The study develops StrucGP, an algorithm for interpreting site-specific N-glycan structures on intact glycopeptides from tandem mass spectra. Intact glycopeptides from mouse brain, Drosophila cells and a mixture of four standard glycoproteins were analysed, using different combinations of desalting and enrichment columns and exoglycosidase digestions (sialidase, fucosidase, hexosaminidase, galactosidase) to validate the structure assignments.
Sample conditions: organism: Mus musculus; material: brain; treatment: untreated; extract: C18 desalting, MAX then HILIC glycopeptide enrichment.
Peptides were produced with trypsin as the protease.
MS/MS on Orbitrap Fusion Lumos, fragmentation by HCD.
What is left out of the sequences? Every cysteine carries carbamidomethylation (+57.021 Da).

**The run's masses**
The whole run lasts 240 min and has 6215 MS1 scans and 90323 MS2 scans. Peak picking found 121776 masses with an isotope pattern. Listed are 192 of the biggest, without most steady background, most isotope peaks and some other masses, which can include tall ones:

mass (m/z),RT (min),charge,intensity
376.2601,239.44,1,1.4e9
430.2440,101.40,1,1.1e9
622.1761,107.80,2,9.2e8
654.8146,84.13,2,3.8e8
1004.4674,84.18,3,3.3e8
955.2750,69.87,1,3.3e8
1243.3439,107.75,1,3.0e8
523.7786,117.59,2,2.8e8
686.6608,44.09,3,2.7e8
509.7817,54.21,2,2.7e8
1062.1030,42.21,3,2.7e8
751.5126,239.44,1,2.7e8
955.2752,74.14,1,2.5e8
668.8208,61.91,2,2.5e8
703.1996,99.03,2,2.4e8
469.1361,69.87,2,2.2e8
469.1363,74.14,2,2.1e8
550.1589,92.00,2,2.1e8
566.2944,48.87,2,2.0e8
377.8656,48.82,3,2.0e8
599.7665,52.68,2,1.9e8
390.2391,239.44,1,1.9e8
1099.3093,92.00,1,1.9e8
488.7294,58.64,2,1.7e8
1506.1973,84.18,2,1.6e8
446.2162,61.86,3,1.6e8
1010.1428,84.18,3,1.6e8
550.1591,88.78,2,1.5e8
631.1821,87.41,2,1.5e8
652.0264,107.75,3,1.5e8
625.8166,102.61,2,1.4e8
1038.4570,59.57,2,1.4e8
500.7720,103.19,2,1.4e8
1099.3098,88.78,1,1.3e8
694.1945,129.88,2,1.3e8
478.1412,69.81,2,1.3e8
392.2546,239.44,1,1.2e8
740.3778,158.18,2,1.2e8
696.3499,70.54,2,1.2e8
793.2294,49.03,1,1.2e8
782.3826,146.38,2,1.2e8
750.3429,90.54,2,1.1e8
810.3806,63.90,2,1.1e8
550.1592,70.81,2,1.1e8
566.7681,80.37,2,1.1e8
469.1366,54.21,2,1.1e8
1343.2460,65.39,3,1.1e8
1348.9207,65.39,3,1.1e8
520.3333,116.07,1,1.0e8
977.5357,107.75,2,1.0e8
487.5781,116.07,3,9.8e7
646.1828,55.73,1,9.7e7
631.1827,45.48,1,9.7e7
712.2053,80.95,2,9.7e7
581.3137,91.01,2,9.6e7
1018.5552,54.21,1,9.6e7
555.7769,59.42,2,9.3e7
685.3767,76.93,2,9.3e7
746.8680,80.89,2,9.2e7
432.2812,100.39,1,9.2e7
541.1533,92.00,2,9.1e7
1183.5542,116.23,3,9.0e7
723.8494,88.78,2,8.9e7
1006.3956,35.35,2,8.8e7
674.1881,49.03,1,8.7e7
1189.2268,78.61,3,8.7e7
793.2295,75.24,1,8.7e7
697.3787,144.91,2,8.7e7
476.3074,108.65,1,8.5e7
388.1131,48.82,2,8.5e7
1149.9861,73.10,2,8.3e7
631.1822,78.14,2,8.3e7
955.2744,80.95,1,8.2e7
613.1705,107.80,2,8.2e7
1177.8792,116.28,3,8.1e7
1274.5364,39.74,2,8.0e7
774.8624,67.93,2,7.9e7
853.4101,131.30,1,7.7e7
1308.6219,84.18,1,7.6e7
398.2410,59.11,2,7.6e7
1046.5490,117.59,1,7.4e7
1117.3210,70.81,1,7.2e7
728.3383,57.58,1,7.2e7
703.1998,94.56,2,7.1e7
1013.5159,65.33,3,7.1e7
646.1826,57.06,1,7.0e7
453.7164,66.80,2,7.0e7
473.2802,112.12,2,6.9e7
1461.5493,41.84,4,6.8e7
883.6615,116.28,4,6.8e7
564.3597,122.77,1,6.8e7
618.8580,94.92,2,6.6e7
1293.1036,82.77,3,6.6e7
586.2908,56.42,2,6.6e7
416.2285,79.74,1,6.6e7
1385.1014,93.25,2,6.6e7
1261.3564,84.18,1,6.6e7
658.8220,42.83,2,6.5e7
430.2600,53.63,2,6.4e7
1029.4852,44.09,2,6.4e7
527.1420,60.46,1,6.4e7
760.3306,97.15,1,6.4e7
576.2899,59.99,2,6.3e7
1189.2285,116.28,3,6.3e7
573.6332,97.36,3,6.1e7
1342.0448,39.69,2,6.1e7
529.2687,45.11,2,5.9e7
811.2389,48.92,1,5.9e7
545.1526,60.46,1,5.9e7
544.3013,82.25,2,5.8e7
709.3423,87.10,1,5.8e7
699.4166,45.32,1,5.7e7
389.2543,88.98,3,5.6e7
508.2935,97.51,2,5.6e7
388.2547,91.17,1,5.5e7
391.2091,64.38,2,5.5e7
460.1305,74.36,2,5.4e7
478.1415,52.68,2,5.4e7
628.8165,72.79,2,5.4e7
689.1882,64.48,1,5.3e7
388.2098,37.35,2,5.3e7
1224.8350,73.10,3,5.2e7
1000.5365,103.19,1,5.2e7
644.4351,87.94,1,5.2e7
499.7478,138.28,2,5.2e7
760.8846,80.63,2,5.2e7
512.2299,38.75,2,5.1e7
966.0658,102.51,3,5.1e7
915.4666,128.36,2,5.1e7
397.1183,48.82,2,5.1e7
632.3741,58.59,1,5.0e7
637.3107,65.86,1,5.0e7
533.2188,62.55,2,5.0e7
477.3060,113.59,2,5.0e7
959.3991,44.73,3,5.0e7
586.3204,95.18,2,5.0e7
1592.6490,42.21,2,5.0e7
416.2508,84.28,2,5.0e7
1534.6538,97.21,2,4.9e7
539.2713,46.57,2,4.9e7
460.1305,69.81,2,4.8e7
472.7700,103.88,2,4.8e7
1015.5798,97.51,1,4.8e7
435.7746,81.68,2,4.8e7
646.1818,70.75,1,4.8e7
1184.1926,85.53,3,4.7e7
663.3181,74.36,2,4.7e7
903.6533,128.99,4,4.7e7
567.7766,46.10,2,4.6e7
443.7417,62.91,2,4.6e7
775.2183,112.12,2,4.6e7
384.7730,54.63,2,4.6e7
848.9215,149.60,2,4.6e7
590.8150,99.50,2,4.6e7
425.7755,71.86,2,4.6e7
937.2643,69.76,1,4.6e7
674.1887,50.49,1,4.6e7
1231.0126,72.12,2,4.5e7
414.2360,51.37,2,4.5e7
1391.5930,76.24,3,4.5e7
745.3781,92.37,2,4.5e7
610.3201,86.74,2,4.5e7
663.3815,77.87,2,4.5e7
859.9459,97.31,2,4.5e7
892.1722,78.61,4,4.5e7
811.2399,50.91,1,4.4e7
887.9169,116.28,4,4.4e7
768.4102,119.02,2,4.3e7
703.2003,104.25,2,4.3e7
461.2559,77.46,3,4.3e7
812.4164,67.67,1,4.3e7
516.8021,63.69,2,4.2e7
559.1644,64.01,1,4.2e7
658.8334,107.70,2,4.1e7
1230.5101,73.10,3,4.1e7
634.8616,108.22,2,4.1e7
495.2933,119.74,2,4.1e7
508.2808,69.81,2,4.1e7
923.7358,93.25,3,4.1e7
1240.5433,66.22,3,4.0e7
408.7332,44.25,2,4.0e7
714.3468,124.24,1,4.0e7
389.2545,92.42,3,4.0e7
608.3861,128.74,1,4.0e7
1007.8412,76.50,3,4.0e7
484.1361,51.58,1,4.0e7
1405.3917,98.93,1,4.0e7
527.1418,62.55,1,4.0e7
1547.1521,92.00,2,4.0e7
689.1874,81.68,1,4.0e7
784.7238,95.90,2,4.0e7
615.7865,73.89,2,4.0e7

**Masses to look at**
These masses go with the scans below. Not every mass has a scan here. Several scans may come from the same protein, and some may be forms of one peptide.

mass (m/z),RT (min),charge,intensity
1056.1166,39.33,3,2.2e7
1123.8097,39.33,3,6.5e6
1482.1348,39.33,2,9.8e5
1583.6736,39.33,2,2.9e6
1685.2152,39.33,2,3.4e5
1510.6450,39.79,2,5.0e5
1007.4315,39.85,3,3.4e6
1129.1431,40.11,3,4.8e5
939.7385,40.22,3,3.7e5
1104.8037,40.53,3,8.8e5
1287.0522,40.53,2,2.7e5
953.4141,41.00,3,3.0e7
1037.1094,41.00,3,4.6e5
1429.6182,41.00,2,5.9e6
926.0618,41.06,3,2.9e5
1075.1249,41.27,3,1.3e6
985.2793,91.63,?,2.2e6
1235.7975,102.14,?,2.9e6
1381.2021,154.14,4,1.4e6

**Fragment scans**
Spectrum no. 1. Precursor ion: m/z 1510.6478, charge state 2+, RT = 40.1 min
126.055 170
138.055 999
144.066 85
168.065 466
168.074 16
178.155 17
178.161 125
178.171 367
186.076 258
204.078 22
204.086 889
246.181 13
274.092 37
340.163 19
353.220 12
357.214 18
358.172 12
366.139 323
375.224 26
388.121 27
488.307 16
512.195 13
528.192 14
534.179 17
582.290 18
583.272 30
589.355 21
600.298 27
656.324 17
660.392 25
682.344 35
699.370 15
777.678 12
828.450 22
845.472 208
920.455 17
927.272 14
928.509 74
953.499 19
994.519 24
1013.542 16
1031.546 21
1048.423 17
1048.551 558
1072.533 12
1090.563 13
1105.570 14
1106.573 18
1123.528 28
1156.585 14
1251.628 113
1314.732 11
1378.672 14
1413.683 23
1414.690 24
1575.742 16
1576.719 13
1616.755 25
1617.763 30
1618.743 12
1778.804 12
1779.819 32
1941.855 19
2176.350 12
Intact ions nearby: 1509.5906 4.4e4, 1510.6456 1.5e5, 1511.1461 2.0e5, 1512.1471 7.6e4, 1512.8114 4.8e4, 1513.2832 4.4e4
Assigned peaks:
- 246.181: y2 +VK
- 375.224: y3 +E
- 488.307: y4 +I
- 589.355: y5 +T
- 660.392: y6 +A
- 358.172: b4
- 600.298: b6 +IE
- 699.370: b7 +V
- 357.214: y3-H2O
- 168.074: b2-H2O
- 340.163: b4-H2O
- 582.290: b6-H2O
- 583.272: b6-NH3
- 682.344: b7-NH3
- 138.055: oxonium HexNAc fragment
- 144.066: oxonium HexNAc fragment
- 168.065: oxonium HexNAc-2H2O
- 186.076: oxonium HexNAc-H2O
- 204.086: oxonium HexNAc
- 366.139: oxonium HexHexNAc
- 512.195: oxonium HexHexNAcFuc
- 528.192: oxonium Hex2HexNAc
- 845.472: Y0
- 1048.551: Y1
- 1251.628: Y2
- 1413.683: Y3
- 1575.742: Y4
- 1414.690: Y3 isotope
Leading candidate: AN[+2174.7983]ATIEVK - 0.90
From: Neuroplastin (Nptn, P97300)

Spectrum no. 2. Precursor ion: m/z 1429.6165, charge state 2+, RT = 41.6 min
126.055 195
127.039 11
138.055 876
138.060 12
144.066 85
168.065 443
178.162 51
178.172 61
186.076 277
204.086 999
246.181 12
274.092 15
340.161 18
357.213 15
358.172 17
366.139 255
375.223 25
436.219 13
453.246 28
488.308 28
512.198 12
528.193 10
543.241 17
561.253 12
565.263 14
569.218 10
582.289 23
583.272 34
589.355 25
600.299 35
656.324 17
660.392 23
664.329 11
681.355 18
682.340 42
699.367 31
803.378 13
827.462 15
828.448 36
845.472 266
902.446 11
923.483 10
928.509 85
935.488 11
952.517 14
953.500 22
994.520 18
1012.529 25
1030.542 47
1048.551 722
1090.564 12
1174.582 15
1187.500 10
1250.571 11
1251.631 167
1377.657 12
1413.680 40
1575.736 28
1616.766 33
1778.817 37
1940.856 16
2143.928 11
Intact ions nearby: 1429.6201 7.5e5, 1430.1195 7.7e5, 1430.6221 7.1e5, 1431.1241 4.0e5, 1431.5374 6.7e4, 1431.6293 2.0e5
Assigned peaks:
- 246.181: y2 +VK
- 375.223: y3 +E
- 488.308: y4 +I
- 589.355: y5 +T
- 660.392: y6 +A
- 358.172: b4
- 600.299: b6 +IE
- 699.367: b7 +V
- 357.213: y3-H2O
- 340.161: b4-H2O
- 453.246: b5-H2O
- 582.289: b6-H2O
- 583.272: b6-NH3
- 681.355: b7-H2O
- 682.340: b7-NH3
- 138.055: oxonium HexNAc fragment
- 144.066: oxonium HexNAc fragment
- 168.065: oxonium HexNAc-2H2O
- 186.076: oxonium HexNAc-H2O
- 204.086: oxonium HexNAc
- 366.139: oxonium HexHexNAc
- 512.198: oxonium HexHexNAcFuc
- 528.193: oxonium Hex2HexNAc
- 845.472: Y0
- 1048.551: Y1
- 1251.631: Y2
- 1413.680: Y3
- 1575.736: Y4
Leading candidate: AN[+2012.7454]ATIEVK - 0.90
From: Neuroplastin (Nptn, P97300)

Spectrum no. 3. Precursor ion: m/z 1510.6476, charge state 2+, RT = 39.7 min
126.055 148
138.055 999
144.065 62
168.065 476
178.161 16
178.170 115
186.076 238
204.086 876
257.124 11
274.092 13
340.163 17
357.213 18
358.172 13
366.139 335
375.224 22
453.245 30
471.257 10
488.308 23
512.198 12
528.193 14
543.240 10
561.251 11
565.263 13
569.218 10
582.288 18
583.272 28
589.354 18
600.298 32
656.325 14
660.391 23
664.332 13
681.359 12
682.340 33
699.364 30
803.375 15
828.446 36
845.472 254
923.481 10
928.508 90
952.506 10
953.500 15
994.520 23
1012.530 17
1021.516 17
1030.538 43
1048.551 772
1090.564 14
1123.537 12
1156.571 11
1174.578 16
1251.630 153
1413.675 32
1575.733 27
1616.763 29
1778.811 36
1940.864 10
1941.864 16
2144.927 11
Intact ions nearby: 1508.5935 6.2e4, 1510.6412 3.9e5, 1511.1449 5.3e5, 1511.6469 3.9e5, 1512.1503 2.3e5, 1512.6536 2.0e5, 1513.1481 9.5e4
Assigned peaks:
- 375.224: y3 +EVK
- 488.308: y4 +I
- 589.354: y5 +T
- 660.391: y6 +A
- 257.124: b3 +ANA
- 358.172: b4 +T
- 471.257: b5 +I
- 600.298: b6 +E
- 699.364: b7 +V
- 357.213: y3-H2O
- 340.163: b4-H2O
- 453.245: b5-H2O
- 582.288: b6-H2O
- 583.272: b6-NH3
- 681.359: b7-H2O
- 682.340: b7-NH3
- 138.055: oxonium HexNAc fragment
- 144.065: oxonium HexNAc fragment
- 168.065: oxonium HexNAc-2H2O
- 186.076: oxonium HexNAc-H2O
- 204.086: oxonium HexNAc
- 366.139: oxonium HexHexNAc
- 512.198: oxonium HexHexNAcFuc
- 528.193: oxonium Hex2HexNAc
- 845.472: Y0
- 1048.551: Y1
- 1251.630: Y2
- 1413.675: Y3
- 1575.733: Y4
Leading candidate: AN[+2174.7983]ATIEVK - 0.90
From: Neuroplastin (Nptn, P97300)

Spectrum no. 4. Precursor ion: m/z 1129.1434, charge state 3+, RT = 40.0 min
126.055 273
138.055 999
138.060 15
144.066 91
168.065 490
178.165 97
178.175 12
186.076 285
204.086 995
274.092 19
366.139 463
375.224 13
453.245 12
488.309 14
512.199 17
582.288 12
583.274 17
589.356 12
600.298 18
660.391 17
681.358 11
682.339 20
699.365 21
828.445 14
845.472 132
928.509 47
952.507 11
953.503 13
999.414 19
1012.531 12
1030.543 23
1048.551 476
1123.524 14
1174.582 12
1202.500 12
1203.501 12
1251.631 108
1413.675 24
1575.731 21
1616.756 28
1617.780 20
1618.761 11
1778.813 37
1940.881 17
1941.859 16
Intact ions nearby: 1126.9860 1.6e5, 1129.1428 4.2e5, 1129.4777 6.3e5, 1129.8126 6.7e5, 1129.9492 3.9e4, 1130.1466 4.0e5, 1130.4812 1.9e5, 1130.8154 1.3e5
Assigned peaks:
- 375.224: y3 +EVK
- 488.309: y4 +I
- 589.356: y5 +T
- 660.391: y6 +A
- 600.298: b6
- 699.365: b7 +V
- 453.245: b5-H2O
- 582.288: b6-H2O
- 583.274: b6-NH3
- 681.358: b7-H2O
- 682.339: b7-NH3
- 138.055: oxonium HexNAc fragment
- 144.066: oxonium HexNAc fragment
- 168.065: oxonium HexNAc-2H2O
- 186.076: oxonium HexNAc-H2O
- 204.086: oxonium HexNAc
- 366.139: oxonium HexHexNAc
- 512.199: oxonium HexHexNAcFuc
- 845.472: Y0
- 1048.551: Y1
- 1251.631: Y2
- 1413.675: Y3
- 1575.731: Y4
Leading candidate: AN[+2539.9305]ATIEVK - 0.90
From: Neuroplastin (Nptn, P97300)

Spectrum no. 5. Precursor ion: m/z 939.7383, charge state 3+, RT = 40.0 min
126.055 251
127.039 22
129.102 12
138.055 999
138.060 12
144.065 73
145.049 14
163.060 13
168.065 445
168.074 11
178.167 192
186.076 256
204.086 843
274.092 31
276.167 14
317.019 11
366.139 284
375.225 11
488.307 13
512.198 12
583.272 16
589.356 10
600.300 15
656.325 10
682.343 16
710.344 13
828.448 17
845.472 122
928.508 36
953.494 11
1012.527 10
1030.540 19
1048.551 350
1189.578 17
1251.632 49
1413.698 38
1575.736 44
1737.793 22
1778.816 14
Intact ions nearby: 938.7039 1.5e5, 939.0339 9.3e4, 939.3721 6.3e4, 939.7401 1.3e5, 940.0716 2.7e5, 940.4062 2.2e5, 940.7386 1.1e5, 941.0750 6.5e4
Assigned peaks:
- 375.225: y3 +EVK
- 488.307: y4 +I
- 589.356: y5 +T
- 600.300: b6
- 129.102: y1-H2O
- 168.074: b2-H2O
- 583.272: b6-NH3
- 682.343: b7-NH3
- 138.055: oxonium HexNAc fragment
- 144.065: oxonium HexNAc fragment
- 168.065: oxonium HexNAc-2H2O
- 186.076: oxonium HexNAc-H2O
- 204.086: oxonium HexNAc
- 366.139: oxonium HexHexNAc
- 512.198: oxonium HexHexNAcFuc
- 845.472: Y0
- 1048.551: Y1
- 1251.632: Y2
- 1413.698: Y3
- 1575.736: Y4
- 1737.793: Y5
Leading candidate: AN[+1971.7189]ATIEVK - 0.90
From: Neuroplastin (Nptn, P97300)

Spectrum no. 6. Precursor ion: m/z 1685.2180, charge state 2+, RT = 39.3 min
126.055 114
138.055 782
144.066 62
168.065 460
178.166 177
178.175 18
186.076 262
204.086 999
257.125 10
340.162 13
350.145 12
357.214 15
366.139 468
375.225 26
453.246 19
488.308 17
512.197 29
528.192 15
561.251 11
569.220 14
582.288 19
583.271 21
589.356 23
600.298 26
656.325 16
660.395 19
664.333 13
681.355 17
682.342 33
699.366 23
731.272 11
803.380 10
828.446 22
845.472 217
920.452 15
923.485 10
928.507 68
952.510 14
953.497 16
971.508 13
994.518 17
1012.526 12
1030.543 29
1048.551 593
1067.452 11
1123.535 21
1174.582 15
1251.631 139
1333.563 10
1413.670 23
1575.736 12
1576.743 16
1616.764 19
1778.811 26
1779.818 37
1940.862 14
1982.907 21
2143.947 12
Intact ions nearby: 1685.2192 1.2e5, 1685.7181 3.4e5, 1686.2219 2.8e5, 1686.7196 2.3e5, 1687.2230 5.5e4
Assigned peaks:
- 375.225: y3 +EVK
- 488.308: y4 +I
- 589.356: y5 +T
- 660.395: y6 +A
- 257.125: b3 +ANA
- 600.298: b6 +TIE
- 699.366: b7 +V
- 357.214: y3-H2O
- 340.162: b4-H2O
- 453.246: b5-H2O
- 582.288: b6-H2O
- 583.271: b6-NH3
- 681.355: b7-H2O
- 682.342: b7-NH3
- 138.055: oxonium HexNAc fragment
- 144.066: oxonium HexNAc fragment
- 168.065: oxonium HexNAc-2H2O
- 186.076: oxonium HexNAc-H2O
- 204.086: oxonium HexNAc
- 366.139: oxonium HexHexNAc
- 512.197: oxonium HexHexNAcFuc
- 528.192: oxonium Hex2HexNAc
- 845.472: Y0
- 1048.551: Y1
- 1251.631: Y2
- 1575.736: Y4
- 1576.743: Y4 isotope
Leading candidate: ANATIEVK, glycosylated (about 2524 Da of glycan, composition uncertain) - 0.90
From: Neuroplastin (Nptn, P97300)

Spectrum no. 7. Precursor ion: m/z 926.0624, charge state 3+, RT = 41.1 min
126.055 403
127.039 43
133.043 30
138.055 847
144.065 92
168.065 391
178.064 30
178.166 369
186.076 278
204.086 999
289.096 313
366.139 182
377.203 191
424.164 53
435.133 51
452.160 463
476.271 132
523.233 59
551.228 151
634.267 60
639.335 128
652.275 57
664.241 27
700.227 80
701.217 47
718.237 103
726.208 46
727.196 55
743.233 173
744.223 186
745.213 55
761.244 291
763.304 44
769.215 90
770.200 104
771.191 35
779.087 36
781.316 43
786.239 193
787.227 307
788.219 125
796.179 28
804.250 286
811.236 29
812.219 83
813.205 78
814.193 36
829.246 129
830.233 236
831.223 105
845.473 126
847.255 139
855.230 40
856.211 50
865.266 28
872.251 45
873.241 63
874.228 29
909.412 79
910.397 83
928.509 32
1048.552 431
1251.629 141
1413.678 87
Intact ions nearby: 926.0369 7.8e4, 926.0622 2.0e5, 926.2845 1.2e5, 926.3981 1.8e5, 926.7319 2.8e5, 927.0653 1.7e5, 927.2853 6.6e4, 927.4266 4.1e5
Assigned peaks: none made
Leading candidate: unknown

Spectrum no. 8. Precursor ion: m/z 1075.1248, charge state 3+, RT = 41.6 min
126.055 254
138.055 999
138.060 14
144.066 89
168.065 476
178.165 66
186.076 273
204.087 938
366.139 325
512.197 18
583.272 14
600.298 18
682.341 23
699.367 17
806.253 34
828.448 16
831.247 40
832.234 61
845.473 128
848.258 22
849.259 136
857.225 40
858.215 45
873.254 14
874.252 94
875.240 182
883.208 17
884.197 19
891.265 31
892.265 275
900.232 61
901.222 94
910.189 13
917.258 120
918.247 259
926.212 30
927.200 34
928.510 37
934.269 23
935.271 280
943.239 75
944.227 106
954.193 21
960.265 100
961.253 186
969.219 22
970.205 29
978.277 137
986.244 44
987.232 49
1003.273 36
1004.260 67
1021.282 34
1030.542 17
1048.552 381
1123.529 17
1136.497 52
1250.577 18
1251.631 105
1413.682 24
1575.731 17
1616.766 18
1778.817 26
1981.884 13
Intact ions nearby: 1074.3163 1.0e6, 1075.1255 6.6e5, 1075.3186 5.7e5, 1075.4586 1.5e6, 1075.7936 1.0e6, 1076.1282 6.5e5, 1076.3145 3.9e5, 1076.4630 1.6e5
Assigned peaks:
- 600.298: b6
- 699.367: b7 +V
- 583.272: b6-NH3
- 682.341: b7-NH3
- 138.055: oxonium HexNAc fragment
- 144.066: oxonium HexNAc fragment
- 168.065: oxonium HexNAc-2H2O
- 186.076: oxonium HexNAc-H2O
- 204.087: oxonium HexNAc
- 366.139: oxonium HexHexNAc
- 512.197: oxonium HexHexNAcFuc
- 845.473: Y0
- 1048.552: Y1
- 1251.631: Y2
- 1413.682: Y3
- 1575.731: Y4
Leading candidate: AN[+2377.8776]ATIEVK - 0.90
From: Neuroplastin (Nptn, P97300)

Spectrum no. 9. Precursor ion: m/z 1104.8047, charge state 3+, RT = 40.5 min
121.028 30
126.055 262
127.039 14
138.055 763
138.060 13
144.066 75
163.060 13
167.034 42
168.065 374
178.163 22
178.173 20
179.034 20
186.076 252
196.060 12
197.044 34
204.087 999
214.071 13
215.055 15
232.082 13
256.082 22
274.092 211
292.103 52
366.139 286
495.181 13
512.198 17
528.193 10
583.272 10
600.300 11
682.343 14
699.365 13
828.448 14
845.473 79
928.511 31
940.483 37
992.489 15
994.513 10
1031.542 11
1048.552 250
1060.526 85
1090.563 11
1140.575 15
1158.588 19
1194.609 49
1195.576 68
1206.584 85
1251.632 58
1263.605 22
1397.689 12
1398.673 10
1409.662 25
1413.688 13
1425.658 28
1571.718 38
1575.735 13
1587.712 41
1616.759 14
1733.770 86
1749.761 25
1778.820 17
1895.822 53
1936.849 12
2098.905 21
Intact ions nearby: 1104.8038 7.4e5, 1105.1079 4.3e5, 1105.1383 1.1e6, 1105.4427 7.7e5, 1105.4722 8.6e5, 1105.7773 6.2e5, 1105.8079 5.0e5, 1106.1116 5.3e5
Assigned peaks:
- 600.300: b6
- 699.365: b7 +V
- 583.272: b6-NH3
- 682.343: b7-NH3
- 138.055: oxonium HexNAc fragment
- 144.066: oxonium HexNAc fragment
- 168.065: oxonium HexNAc-2H2O
- 186.076: oxonium HexNAc-H2O
- 204.087: oxonium HexNAc
- 366.139: oxonium HexHexNAc
- 512.198: oxonium HexHexNAcFuc
- 528.193: oxonium Hex2HexNAc
- 845.473: Y0
- 1048.552: Y1
- 1194.609: Y1+Fuc
- 1251.632: Y2
- 1397.689: Y2+Fuc
- 1413.688: Y3
- 1575.735: Y4
Leading candidate: ANATIEVK plus an N-glycan near 2467 Da; its composition is open - 0.90
From: Neuroplastin (Nptn, P97300)

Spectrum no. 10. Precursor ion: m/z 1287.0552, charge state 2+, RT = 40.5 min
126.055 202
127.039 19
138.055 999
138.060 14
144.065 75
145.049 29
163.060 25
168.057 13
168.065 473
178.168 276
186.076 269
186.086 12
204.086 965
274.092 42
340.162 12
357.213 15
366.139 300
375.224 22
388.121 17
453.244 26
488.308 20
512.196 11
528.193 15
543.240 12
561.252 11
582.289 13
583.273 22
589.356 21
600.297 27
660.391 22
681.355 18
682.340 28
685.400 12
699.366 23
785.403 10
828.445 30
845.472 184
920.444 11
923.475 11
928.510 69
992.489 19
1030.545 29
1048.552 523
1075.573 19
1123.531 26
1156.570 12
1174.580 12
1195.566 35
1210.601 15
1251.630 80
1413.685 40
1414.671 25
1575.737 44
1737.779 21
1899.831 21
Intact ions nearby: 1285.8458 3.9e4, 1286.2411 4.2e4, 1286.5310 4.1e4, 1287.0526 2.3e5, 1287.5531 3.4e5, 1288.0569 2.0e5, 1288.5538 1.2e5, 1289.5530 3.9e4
Assigned peaks:
- 375.224: y3 +EVK
- 488.308: y4 +I
- 589.356: y5 +T
- 660.391: y6 +A
- 186.086: b2 +AN
- 600.297: b6
- 699.366: b7 +V
- 357.213: y3-H2O
- 340.162: b4-H2O
- 453.244: b5-H2O
- 582.289: b6-H2O
- 583.273: b6-NH3
- 681.355: b7-H2O
- 682.340: b7-NH3
- 138.055: oxonium HexNAc fragment
- 144.065: oxonium HexNAc fragment
- 168.065: oxonium HexNAc-2H2O
- 186.076: oxonium HexNAc-H2O
- 204.086: oxonium HexNAc
- 366.139: oxonium HexHexNAc
- 512.196: oxonium HexHexNAcFuc
- 528.193: oxonium Hex2HexNAc
- 845.472: Y0
- 1048.552: Y1
- 1251.630: Y2
- 1413.685: Y3
- 1575.737: Y4
- 1737.779: Y5
Leading candidate: AN[+1727.6130]ATIEVK - 0.90
From: Neuroplastin (Nptn, P97300)

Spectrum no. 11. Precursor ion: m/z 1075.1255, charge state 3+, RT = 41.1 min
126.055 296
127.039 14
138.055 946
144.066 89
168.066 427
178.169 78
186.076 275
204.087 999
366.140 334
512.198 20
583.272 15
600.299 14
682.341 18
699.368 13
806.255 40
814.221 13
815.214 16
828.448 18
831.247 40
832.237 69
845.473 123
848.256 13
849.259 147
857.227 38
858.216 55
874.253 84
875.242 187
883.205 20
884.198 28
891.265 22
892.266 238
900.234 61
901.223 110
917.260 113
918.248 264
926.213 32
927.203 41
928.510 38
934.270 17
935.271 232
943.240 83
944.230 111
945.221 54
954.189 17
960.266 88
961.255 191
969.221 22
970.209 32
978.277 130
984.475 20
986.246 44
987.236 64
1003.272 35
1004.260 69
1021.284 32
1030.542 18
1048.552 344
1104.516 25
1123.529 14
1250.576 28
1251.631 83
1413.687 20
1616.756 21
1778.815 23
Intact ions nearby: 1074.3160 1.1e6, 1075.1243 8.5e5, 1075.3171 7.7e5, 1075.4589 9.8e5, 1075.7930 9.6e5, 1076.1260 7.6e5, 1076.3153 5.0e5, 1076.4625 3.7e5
Assigned peaks:
- 600.299: b6
- 699.368: b7 +V
- 583.272: b6-NH3
- 682.341: b7-NH3
- 138.055: oxonium HexNAc fragment
- 144.066: oxonium HexNAc fragment
- 168.066: oxonium HexNAc-2H2O
- 186.076: oxonium HexNAc-H2O
- 204.087: oxonium HexNAc
- 366.140: oxonium HexHexNAc
- 512.198: oxonium HexHexNAcFuc
- 845.473: Y0
- 1048.552: Y1
- 1251.631: Y2
- 1413.687: Y3
Leading candidate: AN[+2377.8776]ATIEVK - 0.90
From: Neuroplastin (Nptn, P97300)

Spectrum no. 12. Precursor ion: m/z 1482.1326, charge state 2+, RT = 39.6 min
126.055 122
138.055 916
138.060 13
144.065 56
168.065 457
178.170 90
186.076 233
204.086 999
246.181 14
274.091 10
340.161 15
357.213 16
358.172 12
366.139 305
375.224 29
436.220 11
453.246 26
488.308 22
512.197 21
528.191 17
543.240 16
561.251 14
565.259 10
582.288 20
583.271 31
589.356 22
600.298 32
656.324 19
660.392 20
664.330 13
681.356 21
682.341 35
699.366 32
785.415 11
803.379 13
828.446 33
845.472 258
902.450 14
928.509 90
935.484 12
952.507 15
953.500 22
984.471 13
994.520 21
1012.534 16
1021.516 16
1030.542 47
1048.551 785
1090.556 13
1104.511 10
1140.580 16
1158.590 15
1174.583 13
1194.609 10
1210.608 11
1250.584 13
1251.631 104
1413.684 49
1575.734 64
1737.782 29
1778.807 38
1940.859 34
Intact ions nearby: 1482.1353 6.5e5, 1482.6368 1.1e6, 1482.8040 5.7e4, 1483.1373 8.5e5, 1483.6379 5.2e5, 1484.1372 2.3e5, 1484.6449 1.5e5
Assigned peaks:
- 246.181: y2 +VK
- 375.224: y3 +E
- 488.308: y4 +I
- 589.356: y5 +T
- 660.392: y6 +A
- 358.172: b4
- 600.298: b6 +IE
- 699.366: b7 +V
- 357.213: y3-H2O
- 340.161: b4-H2O
- 453.246: b5-H2O
- 582.288: b6-H2O
- 583.271: b6-NH3
- 681.356: b7-H2O
- 682.341: b7-NH3
- 138.055: oxonium HexNAc fragment
- 144.065: oxonium HexNAc fragment
- 168.065: oxonium HexNAc-2H2O
- 186.076: oxonium HexNAc-H2O
- 204.086: oxonium HexNAc
- 366.139: oxonium HexHexNAc
- 512.197: oxonium HexHexNAcFuc
- 528.191: oxonium Hex2HexNAc
- 845.472: Y0
- 1048.551: Y1
- 1194.609: Y1+Fuc
- 1251.631: Y2
- 1413.684: Y3
- 1575.734: Y4
- 1737.782: Y5
Leading candidate: ANATIEVK, glycosylated (about 2118 Da of glycan, composition uncertain) - 0.90
From: Neuroplastin (Nptn, P97300)

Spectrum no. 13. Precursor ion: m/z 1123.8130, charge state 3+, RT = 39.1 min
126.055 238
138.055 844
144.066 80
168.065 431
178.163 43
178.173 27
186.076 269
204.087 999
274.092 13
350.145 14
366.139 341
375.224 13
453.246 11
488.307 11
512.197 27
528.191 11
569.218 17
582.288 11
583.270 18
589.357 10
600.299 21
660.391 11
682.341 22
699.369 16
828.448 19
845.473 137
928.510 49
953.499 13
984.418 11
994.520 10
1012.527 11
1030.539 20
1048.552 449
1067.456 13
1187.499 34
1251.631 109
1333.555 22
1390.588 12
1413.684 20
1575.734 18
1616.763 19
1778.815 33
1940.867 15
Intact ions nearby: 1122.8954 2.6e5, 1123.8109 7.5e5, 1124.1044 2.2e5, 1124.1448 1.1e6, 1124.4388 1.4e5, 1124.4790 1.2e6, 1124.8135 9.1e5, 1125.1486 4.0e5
Assigned peaks:
- 375.224: y3 +EVK
- 488.307: y4 +I
- 589.357: y5 +T
- 660.391: y6 +A
- 600.299: b6
- 699.369: b7 +V
- 453.246: b5-H2O
- 582.288: b6-H2O
- 583.270: b6-NH3
- 682.341: b7-NH3
- 138.055: oxonium HexNAc fragment
- 144.066: oxonium HexNAc fragment
- 168.065: oxonium HexNAc-2H2O
- 186.076: oxonium HexNAc-H2O
- 204.087: oxonium HexNAc
- 366.139: oxonium HexHexNAc
- 512.197: oxonium HexHexNAcFuc
- 528.191: oxonium Hex2HexNAc
- 845.473: Y0
- 1048.552: Y1
- 1251.631: Y2
- 1413.684: Y3
- 1575.734: Y4
Leading candidate: ANATIEVK, glycosylated (about 2524 Da of glycan, composition uncertain) - 0.90
From: Neuroplastin (Nptn, P97300)

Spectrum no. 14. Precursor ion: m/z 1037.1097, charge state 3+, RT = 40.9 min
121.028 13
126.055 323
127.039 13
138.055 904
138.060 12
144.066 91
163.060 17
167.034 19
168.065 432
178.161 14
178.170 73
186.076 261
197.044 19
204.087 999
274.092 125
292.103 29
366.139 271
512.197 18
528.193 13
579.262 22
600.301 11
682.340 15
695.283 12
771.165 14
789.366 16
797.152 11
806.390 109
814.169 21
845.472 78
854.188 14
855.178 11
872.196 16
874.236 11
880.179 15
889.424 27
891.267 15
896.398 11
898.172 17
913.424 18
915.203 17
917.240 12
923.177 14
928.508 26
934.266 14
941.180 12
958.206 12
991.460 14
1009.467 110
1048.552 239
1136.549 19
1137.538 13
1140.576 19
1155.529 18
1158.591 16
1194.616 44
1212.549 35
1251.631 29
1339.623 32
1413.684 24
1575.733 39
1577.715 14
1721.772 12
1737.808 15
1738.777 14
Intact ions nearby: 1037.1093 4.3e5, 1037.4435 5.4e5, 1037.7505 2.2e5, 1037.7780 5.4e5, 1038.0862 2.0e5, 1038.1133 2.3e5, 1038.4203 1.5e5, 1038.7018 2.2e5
Assigned peaks: none made
Leading candidate: unknown

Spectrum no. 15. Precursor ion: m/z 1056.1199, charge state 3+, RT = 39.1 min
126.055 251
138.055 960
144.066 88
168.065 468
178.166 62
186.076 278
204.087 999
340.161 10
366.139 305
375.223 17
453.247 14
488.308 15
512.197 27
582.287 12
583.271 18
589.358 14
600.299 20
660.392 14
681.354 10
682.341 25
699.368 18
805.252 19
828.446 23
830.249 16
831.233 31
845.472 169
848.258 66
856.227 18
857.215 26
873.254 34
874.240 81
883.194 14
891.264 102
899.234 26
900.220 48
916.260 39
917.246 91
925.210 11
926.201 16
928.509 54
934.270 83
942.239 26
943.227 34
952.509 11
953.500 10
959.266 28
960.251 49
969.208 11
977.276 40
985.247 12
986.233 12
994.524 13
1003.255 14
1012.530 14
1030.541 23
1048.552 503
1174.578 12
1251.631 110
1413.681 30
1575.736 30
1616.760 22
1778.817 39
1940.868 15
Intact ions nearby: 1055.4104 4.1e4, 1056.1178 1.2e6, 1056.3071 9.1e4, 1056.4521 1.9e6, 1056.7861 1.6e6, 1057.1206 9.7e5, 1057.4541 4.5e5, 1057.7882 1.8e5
Assigned peaks:
- 375.223: y3 +EVK
- 488.308: y4 +I
- 589.358: y5 +T
- 660.392: y6 +A
- 600.299: b6
- 699.368: b7 +V
- 340.161: b4-H2O
- 453.247: b5-H2O
- 582.287: b6-H2O
- 583.271: b6-NH3
- 681.354: b7-H2O
- 682.341: b7-NH3
- 138.055: oxonium HexNAc fragment
- 144.066: oxonium HexNAc fragment
- 168.065: oxonium HexNAc-2H2O
- 186.076: oxonium HexNAc-H2O
- 204.087: oxonium HexNAc
- 366.139: oxonium HexHexNAc
- 512.197: oxonium HexHexNAcFuc
- 845.472: Y0
- 1048.552: Y1
- 1251.631: Y2
- 1413.681: Y3
- 1575.736: Y4
Leading candidate: ANATIEVK with an N-glycan of about 2321 Da, composition not settled - 0.90
From: Neuroplastin (Nptn, P97300)

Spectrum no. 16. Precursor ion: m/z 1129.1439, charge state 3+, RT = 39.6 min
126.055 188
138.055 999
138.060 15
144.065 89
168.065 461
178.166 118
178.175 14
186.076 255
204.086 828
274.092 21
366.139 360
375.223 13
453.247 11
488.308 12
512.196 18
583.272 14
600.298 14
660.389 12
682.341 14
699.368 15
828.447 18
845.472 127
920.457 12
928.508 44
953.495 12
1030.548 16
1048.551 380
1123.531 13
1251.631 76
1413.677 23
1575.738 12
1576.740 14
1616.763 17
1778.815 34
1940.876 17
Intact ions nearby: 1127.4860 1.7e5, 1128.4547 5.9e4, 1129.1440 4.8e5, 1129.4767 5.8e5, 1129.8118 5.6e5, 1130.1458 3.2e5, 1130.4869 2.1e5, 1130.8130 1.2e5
Assigned peaks:
- 375.223: y3 +EVK
- 488.308: y4 +I
- 660.389: y6 +AT
- 600.298: b6
- 699.368: b7 +V
- 453.247: b5-H2O
- 583.272: b6-NH3
- 682.341: b7-NH3
- 138.055: oxonium HexNAc fragment
- 144.065: oxonium HexNAc fragment
- 168.065: oxonium HexNAc-2H2O
- 186.076: oxonium HexNAc-H2O
- 204.086: oxonium HexNAc
- 366.139: oxonium HexHexNAc
- 512.196: oxonium HexHexNAcFuc
- 845.472: Y0
- 1048.551: Y1
- 1251.631: Y2
- 1413.677: Y3
- 1575.738: Y4
- 1576.740: Y4 isotope
Leading candidate: AN[+2539.9305]ATIEVK - 0.90
From: Neuroplastin (Nptn, P97300)

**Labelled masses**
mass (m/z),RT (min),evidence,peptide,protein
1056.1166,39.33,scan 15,ANATIEVK carrying about 2321 Da of N-glycan of unsettled composition,Nptn
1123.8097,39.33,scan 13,ANATIEVK plus an N-glycan near 2524 Da; its composition is open,Nptn
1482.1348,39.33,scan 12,ANATIEVK carrying about 2118 Da of N-glycan of unsettled composition,Nptn
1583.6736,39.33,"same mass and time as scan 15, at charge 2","ANATIEVK, glycosylated (about 2321 Da of glycan, composition uncertain)",Nptn
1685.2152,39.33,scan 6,"ANATIEVK with an N-glycan of about 2524 Da, composition not settled",Nptn
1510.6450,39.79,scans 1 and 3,AN[+2174.7983]ATIEVK,Nptn
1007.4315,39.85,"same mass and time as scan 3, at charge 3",AN[+2174.7983]ATIEVK,Nptn
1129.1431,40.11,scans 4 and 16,AN[+2539.9305]ATIEVK,Nptn
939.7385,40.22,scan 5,AN[+1971.7189]ATIEVK,Nptn
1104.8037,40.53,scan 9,"ANATIEVK with an N-glycan of about 2467 Da, composition not settled",Nptn
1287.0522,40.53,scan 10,AN[+1727.6130]ATIEVK,Nptn
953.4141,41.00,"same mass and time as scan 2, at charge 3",AN[+2012.7454]ATIEVK,Nptn
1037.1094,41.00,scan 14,unknown,-
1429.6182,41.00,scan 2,AN[+2012.7454]ATIEVK,Nptn
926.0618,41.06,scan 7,unknown,-
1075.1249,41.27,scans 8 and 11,AN[+2377.8776]ATIEVK,Nptn
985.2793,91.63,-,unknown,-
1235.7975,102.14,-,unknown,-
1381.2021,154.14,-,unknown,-